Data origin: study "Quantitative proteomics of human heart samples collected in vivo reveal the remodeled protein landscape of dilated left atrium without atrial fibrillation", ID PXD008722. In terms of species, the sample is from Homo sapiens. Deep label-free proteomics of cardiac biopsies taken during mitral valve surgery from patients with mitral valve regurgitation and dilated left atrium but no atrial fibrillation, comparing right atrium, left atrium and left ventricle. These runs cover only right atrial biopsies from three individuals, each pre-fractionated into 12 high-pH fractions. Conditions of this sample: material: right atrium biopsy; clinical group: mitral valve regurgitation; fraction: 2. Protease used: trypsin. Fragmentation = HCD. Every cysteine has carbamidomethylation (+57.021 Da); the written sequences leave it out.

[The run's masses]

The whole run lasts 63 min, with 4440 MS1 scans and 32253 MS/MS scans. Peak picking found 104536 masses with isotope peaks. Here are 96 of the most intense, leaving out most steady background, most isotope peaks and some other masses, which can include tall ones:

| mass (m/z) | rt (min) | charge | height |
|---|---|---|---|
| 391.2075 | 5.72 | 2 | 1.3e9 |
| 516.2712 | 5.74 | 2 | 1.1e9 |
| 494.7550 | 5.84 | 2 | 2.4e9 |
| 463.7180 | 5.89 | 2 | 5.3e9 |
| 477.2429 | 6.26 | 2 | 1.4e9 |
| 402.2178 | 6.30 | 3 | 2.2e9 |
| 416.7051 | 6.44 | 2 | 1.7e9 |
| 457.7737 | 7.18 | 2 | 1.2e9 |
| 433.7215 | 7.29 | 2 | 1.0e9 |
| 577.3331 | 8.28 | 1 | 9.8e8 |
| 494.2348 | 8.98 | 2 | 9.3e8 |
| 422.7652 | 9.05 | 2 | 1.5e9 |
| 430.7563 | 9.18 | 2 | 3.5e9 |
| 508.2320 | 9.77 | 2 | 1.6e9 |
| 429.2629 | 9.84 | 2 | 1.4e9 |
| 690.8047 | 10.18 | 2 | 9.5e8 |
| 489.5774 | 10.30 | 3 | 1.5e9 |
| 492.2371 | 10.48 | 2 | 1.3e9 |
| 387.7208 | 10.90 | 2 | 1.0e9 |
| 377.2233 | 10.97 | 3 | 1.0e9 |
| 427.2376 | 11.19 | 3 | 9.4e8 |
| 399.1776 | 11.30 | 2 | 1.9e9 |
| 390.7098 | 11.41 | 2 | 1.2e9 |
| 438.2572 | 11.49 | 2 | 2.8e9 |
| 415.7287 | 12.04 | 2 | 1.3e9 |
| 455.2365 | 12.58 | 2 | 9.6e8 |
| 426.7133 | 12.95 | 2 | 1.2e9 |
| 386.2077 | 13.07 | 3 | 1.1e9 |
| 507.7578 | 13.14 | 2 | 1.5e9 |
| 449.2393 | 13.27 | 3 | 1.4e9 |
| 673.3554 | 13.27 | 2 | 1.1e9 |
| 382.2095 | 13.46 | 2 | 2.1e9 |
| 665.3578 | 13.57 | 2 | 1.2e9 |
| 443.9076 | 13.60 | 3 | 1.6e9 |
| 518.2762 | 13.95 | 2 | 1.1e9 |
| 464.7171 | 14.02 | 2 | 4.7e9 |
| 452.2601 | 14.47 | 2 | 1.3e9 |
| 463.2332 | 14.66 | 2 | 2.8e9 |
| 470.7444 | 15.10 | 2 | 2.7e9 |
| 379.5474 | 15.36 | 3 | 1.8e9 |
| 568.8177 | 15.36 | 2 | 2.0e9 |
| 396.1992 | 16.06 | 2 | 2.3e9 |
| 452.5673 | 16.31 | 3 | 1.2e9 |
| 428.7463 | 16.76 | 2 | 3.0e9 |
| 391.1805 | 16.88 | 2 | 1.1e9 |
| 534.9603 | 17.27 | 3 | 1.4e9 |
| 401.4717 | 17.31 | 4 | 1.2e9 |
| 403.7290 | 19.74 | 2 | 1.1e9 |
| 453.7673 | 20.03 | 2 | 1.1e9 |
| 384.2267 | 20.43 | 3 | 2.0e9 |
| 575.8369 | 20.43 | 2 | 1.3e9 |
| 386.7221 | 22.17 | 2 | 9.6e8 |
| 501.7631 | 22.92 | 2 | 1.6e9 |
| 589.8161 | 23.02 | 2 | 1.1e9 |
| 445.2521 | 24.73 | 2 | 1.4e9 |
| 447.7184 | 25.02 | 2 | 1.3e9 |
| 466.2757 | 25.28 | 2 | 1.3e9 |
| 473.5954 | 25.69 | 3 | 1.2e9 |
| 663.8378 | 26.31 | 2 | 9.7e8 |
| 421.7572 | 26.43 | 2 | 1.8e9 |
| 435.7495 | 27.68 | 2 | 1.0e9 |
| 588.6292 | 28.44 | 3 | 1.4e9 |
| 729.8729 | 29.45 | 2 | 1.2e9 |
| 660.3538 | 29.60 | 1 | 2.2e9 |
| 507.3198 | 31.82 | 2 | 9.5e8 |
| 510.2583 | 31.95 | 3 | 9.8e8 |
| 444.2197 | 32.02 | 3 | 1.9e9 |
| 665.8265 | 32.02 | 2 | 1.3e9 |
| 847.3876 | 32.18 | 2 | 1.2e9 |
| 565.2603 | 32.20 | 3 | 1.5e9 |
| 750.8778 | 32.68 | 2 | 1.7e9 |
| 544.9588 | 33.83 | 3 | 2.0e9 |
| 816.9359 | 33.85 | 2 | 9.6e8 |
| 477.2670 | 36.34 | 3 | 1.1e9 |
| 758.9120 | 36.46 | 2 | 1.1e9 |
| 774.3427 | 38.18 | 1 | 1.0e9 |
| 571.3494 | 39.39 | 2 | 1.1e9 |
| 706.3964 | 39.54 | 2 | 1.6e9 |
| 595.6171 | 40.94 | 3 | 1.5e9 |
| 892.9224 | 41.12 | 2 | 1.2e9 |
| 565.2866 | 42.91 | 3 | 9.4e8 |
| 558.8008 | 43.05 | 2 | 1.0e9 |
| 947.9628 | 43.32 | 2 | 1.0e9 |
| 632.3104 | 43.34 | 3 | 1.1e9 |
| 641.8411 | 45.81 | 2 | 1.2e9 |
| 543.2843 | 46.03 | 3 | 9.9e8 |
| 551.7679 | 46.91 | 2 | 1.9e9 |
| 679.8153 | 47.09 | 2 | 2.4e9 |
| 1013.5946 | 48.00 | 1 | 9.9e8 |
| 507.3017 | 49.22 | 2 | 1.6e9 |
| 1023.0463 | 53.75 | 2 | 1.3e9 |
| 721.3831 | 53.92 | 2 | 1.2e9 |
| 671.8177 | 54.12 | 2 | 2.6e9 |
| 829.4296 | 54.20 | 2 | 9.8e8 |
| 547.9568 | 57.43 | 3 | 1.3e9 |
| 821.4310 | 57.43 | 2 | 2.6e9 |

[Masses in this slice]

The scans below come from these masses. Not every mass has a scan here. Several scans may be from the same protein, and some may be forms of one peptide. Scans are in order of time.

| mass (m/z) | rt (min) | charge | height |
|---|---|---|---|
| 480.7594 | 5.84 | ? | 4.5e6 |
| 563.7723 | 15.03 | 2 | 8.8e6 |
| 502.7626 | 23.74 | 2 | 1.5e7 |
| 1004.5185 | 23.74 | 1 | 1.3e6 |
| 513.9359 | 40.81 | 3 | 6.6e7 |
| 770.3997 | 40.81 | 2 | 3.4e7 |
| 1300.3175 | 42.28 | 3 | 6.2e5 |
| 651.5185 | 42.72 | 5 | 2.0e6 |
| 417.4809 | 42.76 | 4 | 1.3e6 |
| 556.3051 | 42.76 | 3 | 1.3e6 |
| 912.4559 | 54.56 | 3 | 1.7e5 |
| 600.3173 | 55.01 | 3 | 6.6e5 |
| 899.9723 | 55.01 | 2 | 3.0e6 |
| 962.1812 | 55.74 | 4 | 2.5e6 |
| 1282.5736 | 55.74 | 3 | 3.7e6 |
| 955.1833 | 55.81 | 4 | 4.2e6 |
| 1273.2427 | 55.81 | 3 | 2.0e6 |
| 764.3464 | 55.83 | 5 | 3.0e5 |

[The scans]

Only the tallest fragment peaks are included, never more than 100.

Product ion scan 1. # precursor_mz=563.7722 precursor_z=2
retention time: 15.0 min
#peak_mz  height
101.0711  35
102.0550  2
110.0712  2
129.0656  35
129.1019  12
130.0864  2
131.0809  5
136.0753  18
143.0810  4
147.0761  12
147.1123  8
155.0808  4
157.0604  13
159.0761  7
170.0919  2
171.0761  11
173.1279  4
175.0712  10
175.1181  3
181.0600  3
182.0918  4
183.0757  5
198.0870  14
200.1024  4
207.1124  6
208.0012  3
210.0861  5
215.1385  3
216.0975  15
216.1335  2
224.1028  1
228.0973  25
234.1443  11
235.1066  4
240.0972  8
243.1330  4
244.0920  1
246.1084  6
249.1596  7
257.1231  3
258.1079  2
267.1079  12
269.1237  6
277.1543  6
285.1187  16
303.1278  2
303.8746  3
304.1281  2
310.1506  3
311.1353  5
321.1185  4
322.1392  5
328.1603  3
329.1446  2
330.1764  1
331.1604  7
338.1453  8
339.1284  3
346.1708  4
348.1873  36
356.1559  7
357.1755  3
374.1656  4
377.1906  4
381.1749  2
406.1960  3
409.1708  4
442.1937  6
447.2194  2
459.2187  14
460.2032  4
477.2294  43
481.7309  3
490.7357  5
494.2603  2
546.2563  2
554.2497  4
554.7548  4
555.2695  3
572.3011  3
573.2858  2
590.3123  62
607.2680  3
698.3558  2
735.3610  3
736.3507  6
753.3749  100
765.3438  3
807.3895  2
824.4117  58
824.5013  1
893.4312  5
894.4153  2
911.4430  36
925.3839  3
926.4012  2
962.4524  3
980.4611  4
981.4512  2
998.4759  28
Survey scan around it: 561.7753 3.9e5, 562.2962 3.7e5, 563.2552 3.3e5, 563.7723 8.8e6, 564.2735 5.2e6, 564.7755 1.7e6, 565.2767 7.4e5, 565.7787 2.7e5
Marked peaks:
147.1123  y1 +K
234.1443  y2 +S
348.1873  y3 +N
477.2294  y4 +E
590.3123  y5 +L
753.3749  y6 +Y
377.1906  y6++
824.4117  y7 +A
911.4430  y8 +S
998.4759  y9 +S
129.0656  b2 +GA
216.0975  b3 +S
303.1278  b4 +S
374.1656  b5 +A
129.1019  y1-H2O
130.0864  y1-NH3
216.1335  y2-H2O
330.1764  y3-H2O
331.1604  y3-NH3
459.2187  y4-H2O
460.2032  y4-NH3
572.3011  y5-H2O
573.2858  y5-NH3
735.3610  y6-H2O
736.3507  y6-NH3
807.3895  y7-NH3
893.4312  y8-H2O
894.4153  y8-NH3
447.2194  y8-H2O++
980.4611  y9-H2O
981.4512  y9-NH3
490.7357  y9-H2O++
198.0870  b3-H2O
285.1187  b4-H2O
356.1559  b5-H2O
101.0711  a2
346.1708  a5
131.0809  int AS-CO
147.0761  int SS-CO
157.0604  int SS-H2O
159.0761  int AS
175.0712  int SS
207.1124  int AY-CO
215.1385  int LE-CO
228.0973  int ASS-H2O
235.1066  int AY
243.1330  int LE
244.0920  int EN
246.1084  int ASS
249.1596  int YL-CO
277.1543  int YL
304.1281  int SAY-H2O
322.1392  int SAY
357.1755  int LEN
406.1960  int YLE
409.1708  int SSAY
102.0550  imm(E)
136.0753  imm(Y)
Possible identities:
  GASSAYLENSK - secure, 99%
From: Ubiquitin-protein ligase E3A (UBE3A, Q05086)

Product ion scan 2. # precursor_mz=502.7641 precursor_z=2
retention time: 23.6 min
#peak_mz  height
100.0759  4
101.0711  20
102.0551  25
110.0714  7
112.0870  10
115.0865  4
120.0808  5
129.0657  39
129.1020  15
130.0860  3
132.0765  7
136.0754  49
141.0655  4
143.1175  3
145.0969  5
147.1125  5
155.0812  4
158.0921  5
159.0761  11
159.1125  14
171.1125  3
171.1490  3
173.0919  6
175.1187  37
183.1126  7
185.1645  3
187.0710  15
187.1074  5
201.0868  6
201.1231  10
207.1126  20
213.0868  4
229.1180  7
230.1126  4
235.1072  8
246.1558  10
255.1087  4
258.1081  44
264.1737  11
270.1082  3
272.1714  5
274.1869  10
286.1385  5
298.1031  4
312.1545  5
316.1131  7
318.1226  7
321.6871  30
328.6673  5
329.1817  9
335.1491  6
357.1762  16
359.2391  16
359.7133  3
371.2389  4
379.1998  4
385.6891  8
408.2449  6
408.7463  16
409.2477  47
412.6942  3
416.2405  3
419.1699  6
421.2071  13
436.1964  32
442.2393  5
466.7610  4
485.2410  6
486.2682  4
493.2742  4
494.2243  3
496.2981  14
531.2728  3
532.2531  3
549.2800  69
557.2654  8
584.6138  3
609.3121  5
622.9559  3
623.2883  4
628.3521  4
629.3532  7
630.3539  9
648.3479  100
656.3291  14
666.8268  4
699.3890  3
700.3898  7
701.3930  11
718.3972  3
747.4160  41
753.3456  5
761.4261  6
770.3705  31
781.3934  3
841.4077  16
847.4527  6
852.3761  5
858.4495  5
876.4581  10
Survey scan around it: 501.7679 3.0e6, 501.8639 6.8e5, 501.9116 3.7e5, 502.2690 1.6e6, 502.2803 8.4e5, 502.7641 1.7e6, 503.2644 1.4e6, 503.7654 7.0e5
Marked peaks:
175.1187  y1 +R
335.1491  y2 +C
436.1964  y3 +T
549.2800  y4 +L
648.3479  y5 +V
747.4160  y6 +V
876.4581  y7 +E
129.0657  b2 +GA
258.1081  b3 +E
357.1762  b4 +V
158.0921  y1-NH3
318.1226  y2-NH3
419.1699  y3-NH3
531.2728  y4-H2O
532.2531  y4-NH3
858.4495  y7-H2O
101.0711  a2
230.1126  a3
329.1817  a4
102.0551  imm(E)
112.0870  imm(R-NH3)
Possible identities:
  GAEVVLTCR - secure, 99%
From: Obscurin-like protein 1 (OBSL1, O75147)

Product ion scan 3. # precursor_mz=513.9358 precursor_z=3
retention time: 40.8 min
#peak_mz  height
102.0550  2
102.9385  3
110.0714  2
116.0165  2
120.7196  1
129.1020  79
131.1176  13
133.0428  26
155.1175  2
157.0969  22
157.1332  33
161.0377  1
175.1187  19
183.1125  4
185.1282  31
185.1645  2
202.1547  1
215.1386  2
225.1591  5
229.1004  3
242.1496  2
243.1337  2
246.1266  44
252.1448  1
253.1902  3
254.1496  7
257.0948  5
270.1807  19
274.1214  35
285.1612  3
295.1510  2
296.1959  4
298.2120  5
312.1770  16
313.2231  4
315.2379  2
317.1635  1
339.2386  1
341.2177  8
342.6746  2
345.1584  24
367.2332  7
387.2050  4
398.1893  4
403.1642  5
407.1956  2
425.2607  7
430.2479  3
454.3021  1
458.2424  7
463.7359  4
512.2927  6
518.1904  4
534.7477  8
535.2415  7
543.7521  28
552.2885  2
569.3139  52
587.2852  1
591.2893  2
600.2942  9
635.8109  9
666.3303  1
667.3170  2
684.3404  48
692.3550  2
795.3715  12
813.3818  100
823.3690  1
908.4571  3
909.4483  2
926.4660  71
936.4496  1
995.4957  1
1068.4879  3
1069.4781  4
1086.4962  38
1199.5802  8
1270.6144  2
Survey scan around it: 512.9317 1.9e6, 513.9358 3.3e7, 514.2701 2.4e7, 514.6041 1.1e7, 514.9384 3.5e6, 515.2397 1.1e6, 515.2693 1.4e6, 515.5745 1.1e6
Marked peaks:
175.1187  y1 +R
312.1770  y2 +H
425.2607  y3 +I
512.2927  y4 +S
569.3139  y5 +G
285.1612  y5++
684.3404  y6 +D
342.6746  y6++
813.3818  y7 +E
407.1956  y7++
926.4660  y8 +I
463.7359  y8++
1086.4962  y9 +C
543.7521  y9++
1199.5802  y10 +L
600.2942  y10++
1270.6144  y11 +A
635.8109  y11++
692.3550  y12++ +I
157.0969  b2 +GV
270.1807  b3 +I
341.2177  b4 +A
454.3021  b5 +L
295.1510  y2-NH3
552.2885  y5-NH3
666.3303  y6-H2O
667.3170  y6-NH3
795.3715  y7-H2O
398.1893  y7-H2O++
908.4571  y8-H2O
909.4483  y8-NH3
1068.4879  y9-H2O
1069.4781  y9-NH3
534.7477  y9-H2O++
535.2415  y9-NH3++
591.2893  y10-H2O++
129.1020  a2
313.2231  a4
157.1332  int IA-CO
185.1282  int IA
215.1386  int IE-CO
243.1337  int IE
246.1266  int LC-CO
274.1214  int LC
298.2120  int IAL
345.1584  int ALC
387.2050  int LCI
403.1642  int CIE
458.2424  int IALC
518.1904  int CIED
102.0550  imm(E)
110.0714  imm(H)
133.0428  imm(C(cam))
Possible identities:
  GVIALCIEDGSIHR - secure, 99%
From: Succinate dehydrogenase [ubiquinone] flavoprotein subunit, mitochondrial (SDHA, P31040)

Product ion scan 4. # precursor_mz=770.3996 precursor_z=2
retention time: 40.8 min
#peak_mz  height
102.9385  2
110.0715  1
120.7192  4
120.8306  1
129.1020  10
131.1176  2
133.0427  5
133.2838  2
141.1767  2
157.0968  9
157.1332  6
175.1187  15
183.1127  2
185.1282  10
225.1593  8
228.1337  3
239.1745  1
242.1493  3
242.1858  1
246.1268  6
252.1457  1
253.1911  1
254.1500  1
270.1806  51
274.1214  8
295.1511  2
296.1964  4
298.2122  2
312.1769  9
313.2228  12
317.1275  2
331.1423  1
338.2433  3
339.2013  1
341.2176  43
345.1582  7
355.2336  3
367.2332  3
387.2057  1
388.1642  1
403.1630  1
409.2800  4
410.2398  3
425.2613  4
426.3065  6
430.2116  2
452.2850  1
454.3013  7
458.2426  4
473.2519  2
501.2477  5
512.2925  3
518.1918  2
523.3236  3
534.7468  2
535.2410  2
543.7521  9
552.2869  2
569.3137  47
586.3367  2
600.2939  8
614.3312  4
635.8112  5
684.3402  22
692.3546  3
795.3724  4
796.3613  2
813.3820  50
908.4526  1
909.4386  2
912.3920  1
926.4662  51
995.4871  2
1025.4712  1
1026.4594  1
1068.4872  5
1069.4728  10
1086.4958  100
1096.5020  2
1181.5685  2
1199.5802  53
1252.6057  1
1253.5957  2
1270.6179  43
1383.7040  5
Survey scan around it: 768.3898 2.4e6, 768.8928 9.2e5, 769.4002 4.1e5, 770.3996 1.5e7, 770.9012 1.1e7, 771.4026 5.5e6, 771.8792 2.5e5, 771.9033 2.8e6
The same neutral mass as scan 3, at another charge and at about the same time. The peaks in common include that scan's y8, y9, y9++, y10, y10++, y11, y11++ and y12++.
Marked peaks:
175.1187  y1 +R
312.1769  y2 +H
425.2613  y3 +I
512.2925  y4 +S
569.3137  y5 +G
684.3402  y6 +D
813.3820  y7 +E
926.4662  y8 +I
1086.4958  y9 +C
543.7521  y9++
1199.5802  y10 +L
600.2939  y10++
1270.6179  y11 +A
635.8112  y11++
1383.7040  y12 +I
692.3546  y12++
157.0968  b2 +GV
270.1806  b3 +I
341.2176  b4 +A
454.3013  b5 +L
614.3312  b6 +C
295.1511  y2-NH3
552.2869  y5-NH3
795.3724  y7-H2O
796.3613  y7-NH3
908.4526  y8-H2O
909.4386  y8-NH3
1068.4872  y9-H2O
1069.4728  y9-NH3
534.7468  y9-H2O++
535.2410  y9-NH3++
1181.5685  y10-H2O
1252.6057  y11-H2O
1253.5957  y11-NH3
129.1020  a2
242.1858  a3
313.2228  a4
426.3065  a5
586.3367  a6
157.1332  int IA-CO
185.1282  int IA
246.1268  int LC-CO
274.1214  int LC
298.2122  int IAL
345.1582  int ALC
387.2057  int LCI
403.1630  int CIE
458.2426  int IALC
518.1918  int CIED
110.0715  imm(H)
133.0427  imm(C(cam))
Possible identities:
  GVIALCIEDGSIHR - secure, 99%
From: Succinate dehydrogenase [ubiquinone] flavoprotein subunit, mitochondrial (SDHA, P31040)

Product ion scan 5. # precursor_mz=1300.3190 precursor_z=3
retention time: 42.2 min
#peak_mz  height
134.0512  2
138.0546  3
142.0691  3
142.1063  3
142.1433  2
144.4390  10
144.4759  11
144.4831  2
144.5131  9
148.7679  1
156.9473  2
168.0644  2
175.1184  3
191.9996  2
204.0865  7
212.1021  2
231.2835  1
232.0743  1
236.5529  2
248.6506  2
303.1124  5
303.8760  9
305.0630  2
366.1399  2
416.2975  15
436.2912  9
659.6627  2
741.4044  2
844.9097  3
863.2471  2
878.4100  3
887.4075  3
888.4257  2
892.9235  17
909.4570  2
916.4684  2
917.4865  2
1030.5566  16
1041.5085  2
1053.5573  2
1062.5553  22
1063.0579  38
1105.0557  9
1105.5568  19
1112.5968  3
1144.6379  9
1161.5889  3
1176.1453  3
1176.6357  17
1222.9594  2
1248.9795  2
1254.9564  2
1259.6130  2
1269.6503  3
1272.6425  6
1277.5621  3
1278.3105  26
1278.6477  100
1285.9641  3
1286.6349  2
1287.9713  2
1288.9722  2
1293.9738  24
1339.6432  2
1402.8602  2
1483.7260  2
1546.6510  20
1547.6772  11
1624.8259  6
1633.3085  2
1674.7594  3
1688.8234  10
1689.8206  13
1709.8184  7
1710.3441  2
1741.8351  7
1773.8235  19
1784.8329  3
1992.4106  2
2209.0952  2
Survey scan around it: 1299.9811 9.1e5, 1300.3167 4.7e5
Marked peaks:
175.1184  y1 +R
416.2975  y3 +KL
1688.8234  y15
844.9097  y15++
1062.5553  y19++
1176.1453  y21++ +KV
232.0743  b2 +AC
303.1124  b3 +A
1277.5621  b11
1546.6510  b14 +PGD
1674.7594  b15 +K
1773.8235  b16 +V
887.4075  b16++
2209.0952  b20
1105.0557  b20++
1624.8259  y15-CH4SO
1030.5566  y19-CH4SO++
1053.5573  y19-H2O++
878.4100  b16-H2O++
1278.3105  precursor-CH4SO+++
1293.9738  precursor-NH3+++
436.2912  int PPIK
1063.0579  y19++ isotope
1105.5568  b20++ isotope
1278.6477  precursor-CH4SO+++ isotope
1689.8206  y15 isotope
Possible identities:
  ACALSIEESCRPGDKVPPIKPNAGEESVM(ox)NLDKLR at M+2 - uncertain, 60%
  ACALSIEESCRPGDKVPPIKPN(deam)AGEESVM(ox)NLDKLR at M+1 - outside chance, 20%
  none of these - outside chance, 20%
Deamidation and a 13C precursor both add about 1 Da.
From: Succinate dehydrogenase [ubiquinone] flavoprotein subunit, mitochondrial (SDHA, P31040), if the peptide is right

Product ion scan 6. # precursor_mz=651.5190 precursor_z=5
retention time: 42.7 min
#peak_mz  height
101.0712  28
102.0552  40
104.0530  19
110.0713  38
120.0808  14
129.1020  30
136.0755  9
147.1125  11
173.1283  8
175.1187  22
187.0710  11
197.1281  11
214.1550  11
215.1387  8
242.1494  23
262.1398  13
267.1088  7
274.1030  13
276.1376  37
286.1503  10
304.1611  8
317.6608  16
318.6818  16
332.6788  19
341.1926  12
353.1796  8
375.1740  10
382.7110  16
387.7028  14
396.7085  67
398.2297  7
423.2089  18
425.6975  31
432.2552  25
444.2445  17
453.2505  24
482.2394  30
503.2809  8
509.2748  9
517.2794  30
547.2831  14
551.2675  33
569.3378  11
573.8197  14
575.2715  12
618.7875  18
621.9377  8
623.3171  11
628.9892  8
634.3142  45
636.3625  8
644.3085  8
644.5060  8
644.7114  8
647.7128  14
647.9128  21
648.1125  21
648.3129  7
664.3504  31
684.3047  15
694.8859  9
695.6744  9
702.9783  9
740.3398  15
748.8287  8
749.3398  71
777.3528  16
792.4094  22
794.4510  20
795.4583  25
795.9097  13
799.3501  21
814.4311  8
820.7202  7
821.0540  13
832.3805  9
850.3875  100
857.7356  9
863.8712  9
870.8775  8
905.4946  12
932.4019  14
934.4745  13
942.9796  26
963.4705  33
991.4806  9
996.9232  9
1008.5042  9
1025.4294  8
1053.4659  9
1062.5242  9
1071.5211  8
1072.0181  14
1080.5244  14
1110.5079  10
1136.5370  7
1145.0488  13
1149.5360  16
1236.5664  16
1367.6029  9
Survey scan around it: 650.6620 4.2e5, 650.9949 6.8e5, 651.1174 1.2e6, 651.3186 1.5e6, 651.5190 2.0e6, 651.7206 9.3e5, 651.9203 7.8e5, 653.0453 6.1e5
Marked peaks:
175.1187  y1 +R
304.1611  y2 +E
432.2552  y3 +K
547.2831  y4 +D
634.3142  y5 +S
317.6608  y5++
749.3398  y6 +D
375.1740  y6++
850.3875  y7 +T
425.6975  y7++
963.4705  y8 +L
482.2394  y8++
1149.5360  y10 +GE
575.2715  y10++
1236.5664  y11 +S
618.7875  y11++
1367.6029  y12 +M
684.3047  y12++
748.8287  y13++ +E
799.3501  y14++ +T
863.8712  y15++ +E
932.4019  y16++ +H
621.9377  y16+++
996.9232  y17++ +E
1053.4659  y18++ +L
740.3398  y19+++ +L
820.7202  y21+++ +LQ
286.1503  b2 +ER
423.2089  b3 +H
551.2675  b4 +Q
276.1376  b4++
664.3504  b5 +L
332.6788  b5++
792.4094  b6 +Q
396.7085  b6++
905.4946  b7 +L
453.2505  b7++
517.2794  b8++ +Q
573.8197  b9++ +L
694.8859  b11++ +LE
509.2748  b12+++ +H
942.9796  b15++ +ETE
628.9892  b15+++
1008.5042  b16++ +M
1080.5244  b18++ +SG
1145.0488  b19++ +E
832.3805  y7-H2O
387.7028  b6-H2O++
444.2445  b7-H2O++
934.4745  b15-NH3++
1071.5211  b18-H2O++
1072.0181  b18-NH3++
1136.5370  b19-NH3++
102.0552  a1
647.7128  precursor-NH3^5
187.0710  int GE
197.1281  int LT-H2O
214.1550  int QL-CO
215.1387  int LT
242.1494  int QL
267.1088  int EH
274.1030  int SGE
101.0712  imm(Q)
104.0530  imm(M)
110.0713  imm(H)
647.9128  precursor-NH3^5 isotope
648.1125  precursor-NH3^5 2nd isotope
648.3129  precursor-NH3^5 3rd isotope
821.0540  y21+++ isotope
Possible identities:
  ERHQLQLQLLEHETEMSGELTDSDKER at M+2 - secure, 99%
From: Myocardial zonula adherens protein (MYZAP, P0CAP1)

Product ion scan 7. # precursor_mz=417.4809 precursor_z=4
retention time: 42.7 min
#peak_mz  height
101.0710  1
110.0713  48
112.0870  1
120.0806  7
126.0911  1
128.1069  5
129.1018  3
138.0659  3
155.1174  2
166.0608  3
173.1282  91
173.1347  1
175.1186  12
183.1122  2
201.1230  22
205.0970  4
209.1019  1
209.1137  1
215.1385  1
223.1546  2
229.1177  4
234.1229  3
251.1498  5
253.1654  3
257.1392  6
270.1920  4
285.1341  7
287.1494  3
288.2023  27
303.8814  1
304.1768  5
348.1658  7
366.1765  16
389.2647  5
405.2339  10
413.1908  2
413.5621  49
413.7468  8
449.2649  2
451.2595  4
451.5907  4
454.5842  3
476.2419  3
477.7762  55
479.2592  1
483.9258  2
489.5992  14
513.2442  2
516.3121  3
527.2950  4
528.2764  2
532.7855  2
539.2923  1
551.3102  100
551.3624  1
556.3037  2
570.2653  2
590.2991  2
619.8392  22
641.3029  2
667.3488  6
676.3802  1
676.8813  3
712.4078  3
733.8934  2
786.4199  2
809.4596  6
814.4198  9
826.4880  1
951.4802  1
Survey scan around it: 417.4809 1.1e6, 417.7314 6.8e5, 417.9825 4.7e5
Marked peaks:
175.1186  y1 +R
288.2023  y2 +L
516.3121  y4 +VE
826.4880  y7 +PGR
413.7468  y7++
449.2649  y8++ +A
477.7762  y9++ +G
551.3102  y10++ +F
619.8392  y11++ +H
413.5621  y11+++
676.3802  y12++ +L
451.2595  y12+++
733.8934  y13++ +D
489.5992  y13+++
527.2950  y14+++ +L
201.1230  b2 +SL
270.1920  y2-H2O
712.4078  y6-NH3
809.4596  y7-NH3
405.2339  y7-NH3++
183.1122  b2-H2O
173.1282  a2
556.3037  precursor+++
205.0970  int FG
223.1546  int LH-CO
229.1177  int LD
251.1498  int LH
257.1392  int HF-CO
285.1341  int HF
366.1765  int DLH
413.1908  int HFGA
479.2592  int LDLH
513.2442  int DLHF
539.2923  int PGRVE
110.0713  imm(H)
112.0870  imm(R-NH3)
120.0806  imm(F)
451.5907  y12+++ isotope
Possible identities:
  SLDLHFGAPGRVELR - secure, 99%
From: Obscurin-like protein 1 (OBSL1, O75147)

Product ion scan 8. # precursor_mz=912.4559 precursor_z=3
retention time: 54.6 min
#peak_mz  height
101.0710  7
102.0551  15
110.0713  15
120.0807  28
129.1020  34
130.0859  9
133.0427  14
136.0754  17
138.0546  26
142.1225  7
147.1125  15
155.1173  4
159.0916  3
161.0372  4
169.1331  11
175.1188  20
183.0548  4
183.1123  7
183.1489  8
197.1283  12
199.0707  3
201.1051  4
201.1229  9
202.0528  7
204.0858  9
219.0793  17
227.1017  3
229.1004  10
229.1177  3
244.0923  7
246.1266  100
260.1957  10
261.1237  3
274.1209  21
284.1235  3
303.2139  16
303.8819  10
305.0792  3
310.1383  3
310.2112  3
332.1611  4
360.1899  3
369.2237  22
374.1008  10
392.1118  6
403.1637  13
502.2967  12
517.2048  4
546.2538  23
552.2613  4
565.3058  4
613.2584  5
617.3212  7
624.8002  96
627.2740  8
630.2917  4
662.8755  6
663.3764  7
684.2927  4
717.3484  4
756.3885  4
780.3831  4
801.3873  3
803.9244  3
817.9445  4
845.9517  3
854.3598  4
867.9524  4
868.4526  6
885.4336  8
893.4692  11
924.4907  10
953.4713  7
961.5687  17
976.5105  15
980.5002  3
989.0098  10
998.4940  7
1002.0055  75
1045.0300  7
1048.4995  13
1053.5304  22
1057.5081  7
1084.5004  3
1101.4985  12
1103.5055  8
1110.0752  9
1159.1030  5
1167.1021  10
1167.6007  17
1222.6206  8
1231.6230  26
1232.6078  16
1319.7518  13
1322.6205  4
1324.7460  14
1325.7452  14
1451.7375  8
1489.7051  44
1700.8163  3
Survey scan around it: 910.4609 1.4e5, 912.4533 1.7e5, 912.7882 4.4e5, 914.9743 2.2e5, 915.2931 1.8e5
Marked peaks:
147.1125  y1 +K
260.1957  y2 +I
502.2967  y4 +NQ
617.3212  y5 +D
780.3831  y6 +Y
893.4692  y7 +L
803.9244  y13++
867.9524  y14++ +Q
924.4907  y15++ +L
989.0098  y16++ +E
1053.5304  y17++ +E
1110.0752  y18++ +L
1167.1021  y19++ +N
1231.6230  y20++ +E
274.1209  b2 +CI
403.1637  b3 +E
517.2048  b4 +N
630.2917  b5 +L
129.1020  y1-H2O
130.0859  y1-NH3
1232.6078  y10-H2O
980.5002  y16-NH3++
1045.0300  y17-NH3++
1222.6206  y20-H2O++
613.2584  b5-NH3
133.0427  a1
246.1266  a2
101.0710  imm(Q)
102.0551  imm(E)
136.0754  imm(Y)
868.4526  y14++ isotope
1167.6007  y19++ isotope
Possible identities:
  CIENLEELQSLRELDLYDNQIK - secure, 99%
From: Protein phosphatase 1 regulatory subunit 7 (PPP1R7, Q15435)

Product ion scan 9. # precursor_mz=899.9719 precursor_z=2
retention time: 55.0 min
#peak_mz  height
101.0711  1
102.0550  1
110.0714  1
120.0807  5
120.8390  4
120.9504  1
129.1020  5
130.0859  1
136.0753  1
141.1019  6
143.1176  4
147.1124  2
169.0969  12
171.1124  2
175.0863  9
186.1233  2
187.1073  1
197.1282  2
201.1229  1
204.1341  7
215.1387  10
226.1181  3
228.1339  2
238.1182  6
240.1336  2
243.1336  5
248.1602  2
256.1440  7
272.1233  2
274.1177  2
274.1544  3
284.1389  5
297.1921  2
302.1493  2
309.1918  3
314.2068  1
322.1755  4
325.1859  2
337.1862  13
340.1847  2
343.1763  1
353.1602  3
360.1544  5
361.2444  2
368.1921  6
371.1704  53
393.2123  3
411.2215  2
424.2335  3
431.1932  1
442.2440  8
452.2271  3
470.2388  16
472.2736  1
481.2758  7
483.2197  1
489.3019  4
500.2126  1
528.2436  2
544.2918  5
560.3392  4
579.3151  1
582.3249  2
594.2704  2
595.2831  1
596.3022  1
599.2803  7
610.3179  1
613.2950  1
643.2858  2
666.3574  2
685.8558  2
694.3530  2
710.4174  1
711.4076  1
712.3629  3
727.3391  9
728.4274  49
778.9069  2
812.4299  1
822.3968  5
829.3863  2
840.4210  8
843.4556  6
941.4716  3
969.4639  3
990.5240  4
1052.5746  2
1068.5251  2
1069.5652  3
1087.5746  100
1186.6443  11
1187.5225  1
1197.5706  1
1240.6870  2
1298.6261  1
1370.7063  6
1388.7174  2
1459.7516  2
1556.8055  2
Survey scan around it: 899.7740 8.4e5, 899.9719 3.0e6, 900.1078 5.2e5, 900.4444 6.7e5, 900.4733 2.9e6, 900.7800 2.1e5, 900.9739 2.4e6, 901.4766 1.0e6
Marked peaks:
147.1124  y1 +K
248.1602  y2 +T
361.2444  y3 +I
489.3019  y4 +Q
560.3392  y5 +A
728.4274  y7 +PA
843.4556  y8 +D
990.5240  y9 +F
1087.5746  y10 +P
544.2918  y10++
1186.6443  y11 +V
1388.7174  y12 +W(ox)
1459.7516  y13 +A
1556.8055  y14 +P
778.9069  y14++
243.1336  b2 +EI
340.1847  b3 +P
411.2215  b4 +A
613.2950  b5 +W(ox)
712.3629  b6 +V
129.1020  y1-H2O
130.0859  y1-NH3
472.2736  y4-NH3
710.4174  y7-H2O
711.4076  y7-NH3
1069.5652  y10-H2O
1370.7063  y12-H2O
685.8558  y12-H2O++
322.1755  b3-H2O
393.2123  b4-H2O
595.2831  b5-H2O
694.3530  b6-H2O
102.0550  a1
215.1387  a2
141.1019  int PA-CO
169.0969  int PA
197.1282  int VP
240.1336  int PAA
274.1177  int AW(ox)
274.1544  int W(ox)V-CO
302.1493  int W(ox)V
360.1544  int PFD
368.1921  int PAAQ
371.1704  int PAW(ox)
431.1932  int FDPA
470.2388  int PAW(ox)V
481.2758  int PAAQI
528.2436  int PFDPA
582.3249  int PAAQIT
599.2803  int PFDPAA
101.0711  imm(Q)
120.0807  imm(F)
Possible identities:
  EIPAW(ox)VPFDPAAQITK - probable, 90%
From: Zinc-alpha-2-glycoprotein (AZGP1, P25311)

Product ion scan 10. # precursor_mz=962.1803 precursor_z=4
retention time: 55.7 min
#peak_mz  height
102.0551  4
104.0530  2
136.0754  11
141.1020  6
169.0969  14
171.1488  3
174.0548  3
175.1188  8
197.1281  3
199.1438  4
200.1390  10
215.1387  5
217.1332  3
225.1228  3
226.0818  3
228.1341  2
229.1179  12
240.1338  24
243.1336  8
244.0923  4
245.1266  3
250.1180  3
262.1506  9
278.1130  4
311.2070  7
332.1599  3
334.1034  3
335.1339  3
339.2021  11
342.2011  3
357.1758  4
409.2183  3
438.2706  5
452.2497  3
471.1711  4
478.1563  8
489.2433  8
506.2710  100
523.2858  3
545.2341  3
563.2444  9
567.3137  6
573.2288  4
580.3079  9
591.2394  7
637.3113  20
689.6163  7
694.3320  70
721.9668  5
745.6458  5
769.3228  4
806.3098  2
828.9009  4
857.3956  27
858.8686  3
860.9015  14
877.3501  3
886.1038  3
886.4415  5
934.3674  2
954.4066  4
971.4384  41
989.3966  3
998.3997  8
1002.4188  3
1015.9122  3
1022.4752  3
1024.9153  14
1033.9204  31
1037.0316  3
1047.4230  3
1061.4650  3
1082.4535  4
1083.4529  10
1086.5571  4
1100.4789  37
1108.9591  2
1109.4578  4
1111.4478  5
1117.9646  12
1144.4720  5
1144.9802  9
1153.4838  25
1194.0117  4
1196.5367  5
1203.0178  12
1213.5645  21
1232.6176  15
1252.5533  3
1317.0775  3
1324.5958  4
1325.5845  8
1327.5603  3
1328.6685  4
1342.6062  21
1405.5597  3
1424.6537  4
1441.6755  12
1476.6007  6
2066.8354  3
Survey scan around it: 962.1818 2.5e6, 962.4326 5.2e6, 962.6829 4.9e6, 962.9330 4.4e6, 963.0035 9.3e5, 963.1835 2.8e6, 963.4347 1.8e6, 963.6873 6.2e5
Marked peaks:
175.1188  y1 +R
262.1506  y2 +S
409.2183  y3 +F
506.2710  y4 +P
637.3113  y5 +M
694.3320  y6 +G
857.3956  y7 +Y
971.4384  y8 +N
1100.4789  y9 +E
1213.5645  y10 +L
1342.6062  y11 +E
1441.6755  y12 +V
478.1563  b4
591.2394  b5 +L
1327.5603  b12
934.3674  b16++
998.3997  b17++ +Q
2066.8354  b18 +A
1033.9204  b18++
1082.4535  b19++ +P
1117.9646  b20++ +A
1153.4838  b21++ +A
1203.0178  b22++ +V
1252.5533  b23++ +V
1317.0775  b24++ +E
245.1266  y2-NH3
489.2433  y4-NH3
954.4066  y8-NH3
1083.4529  y9-NH3
1196.5367  y10-NH3
1324.5958  y11-H2O
1325.5845  y11-NH3
1424.6537  y12-NH3
573.2288  b5-H2O
989.3966  b17-H2O++
1024.9153  b18-H2O++
1108.9591  b20-H2O++
1109.4578  b20-NH3++
1144.4720  b21-H2O++
1144.9802  b21-NH3++
1194.0117  b22-H2O++
563.2444  a5
141.1020  int AP-CO
169.0969  int AP
171.1488  int VV-CO
199.1438  int VV
215.1387  int EL-CO
225.1228  int EL-H2O
229.1179  int VE
240.1338  int APA
243.1336  int EL
244.0923  int DQ
250.1180  int NY-CO
278.1130  int NY
332.1599  int W(diox)L
334.1034  int DW(diox)
335.1339  int NYG
339.2021  int PAAV
342.2011  int VEL
357.1758  int LEN
438.2706  int PAAVV
567.3137  int PAAVVE
102.0551  imm(E)
104.0530  imm(M)
136.0754  imm(Y)
Possible identities:
  GSDW(diox)LGDQDAIHYM(ox)TEQAPAAVVELENYGMPFSR - probable, 85%
  none of these - outside chance, 15%
From: Succinate dehydrogenase [ubiquinone] flavoprotein subunit, mitochondrial (SDHA, P31040)

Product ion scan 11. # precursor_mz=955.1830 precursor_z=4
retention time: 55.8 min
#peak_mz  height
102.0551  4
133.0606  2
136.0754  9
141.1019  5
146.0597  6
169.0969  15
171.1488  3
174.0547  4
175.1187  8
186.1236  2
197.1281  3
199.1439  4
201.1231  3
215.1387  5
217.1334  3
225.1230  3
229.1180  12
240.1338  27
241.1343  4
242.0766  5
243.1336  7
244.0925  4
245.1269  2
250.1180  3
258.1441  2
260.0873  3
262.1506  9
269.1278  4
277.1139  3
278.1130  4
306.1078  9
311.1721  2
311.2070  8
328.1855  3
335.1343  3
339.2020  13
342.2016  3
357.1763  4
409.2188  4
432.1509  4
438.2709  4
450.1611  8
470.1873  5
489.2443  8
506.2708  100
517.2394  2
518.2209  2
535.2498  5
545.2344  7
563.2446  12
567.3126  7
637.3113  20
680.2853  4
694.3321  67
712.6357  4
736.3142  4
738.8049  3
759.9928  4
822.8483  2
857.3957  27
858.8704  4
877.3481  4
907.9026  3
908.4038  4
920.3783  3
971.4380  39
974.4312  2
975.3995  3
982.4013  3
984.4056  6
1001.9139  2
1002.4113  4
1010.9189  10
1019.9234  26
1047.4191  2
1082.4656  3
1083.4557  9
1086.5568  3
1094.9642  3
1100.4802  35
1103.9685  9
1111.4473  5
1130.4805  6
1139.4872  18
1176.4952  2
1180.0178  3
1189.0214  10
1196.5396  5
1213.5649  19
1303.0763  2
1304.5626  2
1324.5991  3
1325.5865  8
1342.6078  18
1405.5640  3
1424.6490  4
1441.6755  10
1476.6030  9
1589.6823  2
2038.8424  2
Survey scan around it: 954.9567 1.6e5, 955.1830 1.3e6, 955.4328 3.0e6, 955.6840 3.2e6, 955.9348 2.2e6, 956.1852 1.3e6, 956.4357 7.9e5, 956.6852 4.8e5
Against scan 10, the neutral mass is about 27.99 Da lighter. Shared peaks include that scan's y5, y6, y7, y8, y9, y10, y11 and y12. Moved by the same mass, divided by the ion's charge: that scan's b4 to 450.1611, b5 to 563.2446, b16++ to 920.3783, b17++ to 984.4056, b18 to 2038.8424.
Marked peaks:
175.1187  y1 +R
262.1506  y2 +S
409.2188  y3 +F
506.2708  y4 +P
637.3113  y5 +M
694.3321  y6 +G
857.3957  y7 +Y
971.4380  y8 +N
1100.4802  y9 +E
1213.5649  y10 +L
1342.6078  y11 +E
1441.6755  y12 +V
260.0873  b3 +GSD
450.1611  b4 +W(kyn)
563.2446  b5 +L
920.3783  b16++
984.4056  b17++ +Q
2038.8424  b18 +A
1019.9234  b18++
1103.9685  b20++ +PA
1139.4872  b21++ +A
1189.0214  b22++ +V
1303.0763  b24++ +VE
245.1269  y2-NH3
489.2443  y4-NH3
1082.4656  y9-H2O
1083.4557  y9-NH3
1196.5396  y10-NH3
1324.5991  y11-H2O
1325.5865  y11-NH3
1424.6490  y12-NH3
242.0766  b3-H2O
432.1509  b4-H2O
545.2344  b5-H2O
975.3995  b17-H2O++
1010.9189  b18-H2O++
1094.9642  b20-H2O++
1130.4805  b21-H2O++
1180.0178  b22-H2O++
535.2498  a5
141.1019  int AP-CO
169.0969  int AP
171.1488  int VV-CO
199.1439  int VV
201.1231  int VE-CO
215.1387  int EL-CO
225.1230  int EL-H2O
229.1180  int VE
240.1338  int APA
243.1336  int EL
244.0925  int DQ
250.1180  int NY-CO
278.1130  int NY
306.1078  int DW(kyn)
311.1721  int APAA
328.1855  int VVE
335.1343  int NYG
339.2020  int PAAV
342.2016  int VEL
357.1763  int LEN
438.2709  int PAAVV
567.3126  int PAAVVE
102.0551  imm(E)
136.0754  imm(Y)
241.1343  int APA isotope
Possible identities:
  GSDW(kyn)LGDQDAIHYM(ox)TEQAPAAVVELENYGMPFSR - probable, 85%
  none of these - outside chance, 15%
From: Succinate dehydrogenase [ubiquinone] flavoprotein subunit, mitochondrial (SDHA, P31040)

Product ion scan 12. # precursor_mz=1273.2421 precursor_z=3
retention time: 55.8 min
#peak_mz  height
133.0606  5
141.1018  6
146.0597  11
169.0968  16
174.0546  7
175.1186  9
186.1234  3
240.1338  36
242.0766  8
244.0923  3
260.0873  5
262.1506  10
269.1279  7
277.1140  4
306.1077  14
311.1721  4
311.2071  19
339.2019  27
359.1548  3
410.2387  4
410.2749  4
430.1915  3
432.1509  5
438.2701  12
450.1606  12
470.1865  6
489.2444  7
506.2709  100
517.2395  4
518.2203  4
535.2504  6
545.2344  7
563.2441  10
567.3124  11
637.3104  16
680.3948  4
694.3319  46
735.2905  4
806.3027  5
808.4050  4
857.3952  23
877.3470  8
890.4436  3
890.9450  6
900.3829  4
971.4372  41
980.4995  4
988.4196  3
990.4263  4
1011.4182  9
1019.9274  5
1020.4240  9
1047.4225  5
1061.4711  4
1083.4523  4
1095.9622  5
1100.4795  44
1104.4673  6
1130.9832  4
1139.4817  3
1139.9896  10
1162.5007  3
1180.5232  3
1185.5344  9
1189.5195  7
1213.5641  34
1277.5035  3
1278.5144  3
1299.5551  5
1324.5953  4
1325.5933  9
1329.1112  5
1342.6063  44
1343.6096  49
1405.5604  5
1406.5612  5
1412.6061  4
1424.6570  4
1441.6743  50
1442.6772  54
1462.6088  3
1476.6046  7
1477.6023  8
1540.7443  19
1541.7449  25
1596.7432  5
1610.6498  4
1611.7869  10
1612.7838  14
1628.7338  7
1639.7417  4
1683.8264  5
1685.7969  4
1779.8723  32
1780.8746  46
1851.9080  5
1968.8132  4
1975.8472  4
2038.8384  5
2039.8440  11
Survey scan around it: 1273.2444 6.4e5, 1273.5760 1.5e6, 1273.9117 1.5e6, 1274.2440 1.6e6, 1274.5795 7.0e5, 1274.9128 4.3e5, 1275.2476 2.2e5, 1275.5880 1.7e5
Same neutral mass as scan 11, in a different charge state and at about the same time. The peaks in common include scan 11's y5, y6, y7, y8, y9, y10, y11 and y12.
Marked peaks:
175.1186  y1 +R
262.1506  y2 +S
506.2709  y4 +PF
637.3104  y5 +M
694.3319  y6 +G
857.3952  y7 +Y
971.4372  y8 +N
1100.4795  y9 +E
1213.5641  y10 +L
1342.6063  y11 +E
1441.6743  y12 +V
1540.7443  y13 +V
1611.7869  y14 +A
1779.8723  y16 +PA
890.4436  y16++
260.0873  b3 +GSD
450.1606  b4 +W(kyn)
563.2441  b5 +L
735.2905  b7 +GD
1162.5007  b11
1299.5551  b12 +H
1462.6088  b13 +Y
2038.8384  b18
1019.9274  b18++
1139.4817  b21++ +PAA
489.2444  y4-NH3
1083.4523  y9-NH3
1324.5953  y11-H2O
1424.6570  y12-NH3
242.0766  b3-H2O
432.1509  b4-H2O
545.2344  b5-H2O
1011.4182  b18-NH3++
1130.9832  b21-NH3++
535.2504  a5
141.1018  int AP-CO
169.0968  int AP
240.1338  int APA
244.0923  int DQ
306.1077  int DW(kyn)
311.1721  int APAA
339.2019  int PAAV
359.1548  int TEQ
430.1915  int TEQA
438.2701  int PAAVV
567.3124  int PAAVVE
890.9450  y16++ isotope
1020.4240  b18++ isotope
1343.6096  y11 isotope
1442.6772  y12 isotope
1541.7449  y13 isotope
1612.7838  y14 isotope
1780.8746  y16 isotope
2039.8440  b18 isotope
Possible identities:
  GSDW(kyn)LGDQDAIHYM(ox)TEQAPAAVVELENYGMPFSR - probable, 90%
From: Succinate dehydrogenase [ubiquinone] flavoprotein subunit, mitochondrial (SDHA, P31040)

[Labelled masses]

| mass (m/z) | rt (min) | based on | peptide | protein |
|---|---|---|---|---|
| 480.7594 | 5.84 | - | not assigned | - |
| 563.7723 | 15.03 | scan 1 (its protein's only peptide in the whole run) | GASSAYLENSK | UBE3A (rests on one peptide) |
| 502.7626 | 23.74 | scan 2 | GAEVVLTCR | OBSL1 |
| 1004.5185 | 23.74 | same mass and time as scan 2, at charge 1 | GAEVVLTCR | OBSL1 |
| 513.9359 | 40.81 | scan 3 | GVIALCIEDGSIHR | SDHA |
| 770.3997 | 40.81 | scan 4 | GVIALCIEDGSIHR | SDHA |
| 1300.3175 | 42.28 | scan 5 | ACALSIEESCRPGDKVPPIKPNAGEESVM(ox)NLDKLR at M+2 (uncertain) | SDHA, if the peptide is right |
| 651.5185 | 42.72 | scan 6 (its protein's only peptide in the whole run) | ERHQLQLQLLEHETEMSGELTDSDKER at M+2 | MYZAP (rests on one peptide) |
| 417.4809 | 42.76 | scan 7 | SLDLHFGAPGRVELR | OBSL1 |
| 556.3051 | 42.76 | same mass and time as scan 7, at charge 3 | SLDLHFGAPGRVELR | OBSL1 |
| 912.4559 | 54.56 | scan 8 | CIENLEELQSLRELDLYDNQIK | PPP1R7 |
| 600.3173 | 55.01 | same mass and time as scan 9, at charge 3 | EIPAW(ox)VPFDPAAQITK | AZGP1 |
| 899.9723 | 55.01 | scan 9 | EIPAW(ox)VPFDPAAQITK | AZGP1 |
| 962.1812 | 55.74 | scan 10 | GSDW(diox)LGDQDAIHYM(ox)TEQAPAAVVELENYGMPFSR | SDHA |
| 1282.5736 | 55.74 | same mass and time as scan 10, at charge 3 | GSDW(diox)LGDQDAIHYM(ox)TEQAPAAVVELENYGMPFSR | SDHA |
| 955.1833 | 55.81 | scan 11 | GSDW(kyn)LGDQDAIHYM(ox)TEQAPAAVVELENYGMPFSR | SDHA |
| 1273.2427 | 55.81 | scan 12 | GSDW(kyn)LGDQDAIHYM(ox)TEQAPAAVVELENYGMPFSR | SDHA |
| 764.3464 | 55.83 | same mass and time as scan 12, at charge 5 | GSDW(kyn)LGDQDAIHYM(ox)TEQAPAAVVELENYGMPFSR | SDHA |

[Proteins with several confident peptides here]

- Scans 2 and 7: 2 peptides of Obscurin-like protein 1 (OBSL1, O75147). These scans cover residues 142-150 and 1088-1102 of its 1896 residues.
- Scans 3, 4, 10, 11 and 12: 2 peptides of Succinate dehydrogenase [ubiquinone] flavoprotein subunit, mitochondrial (SDHA, P31040). These scans cover residues 129-162 and 233-246 of its 664 residues. Scan 5 may belong here too.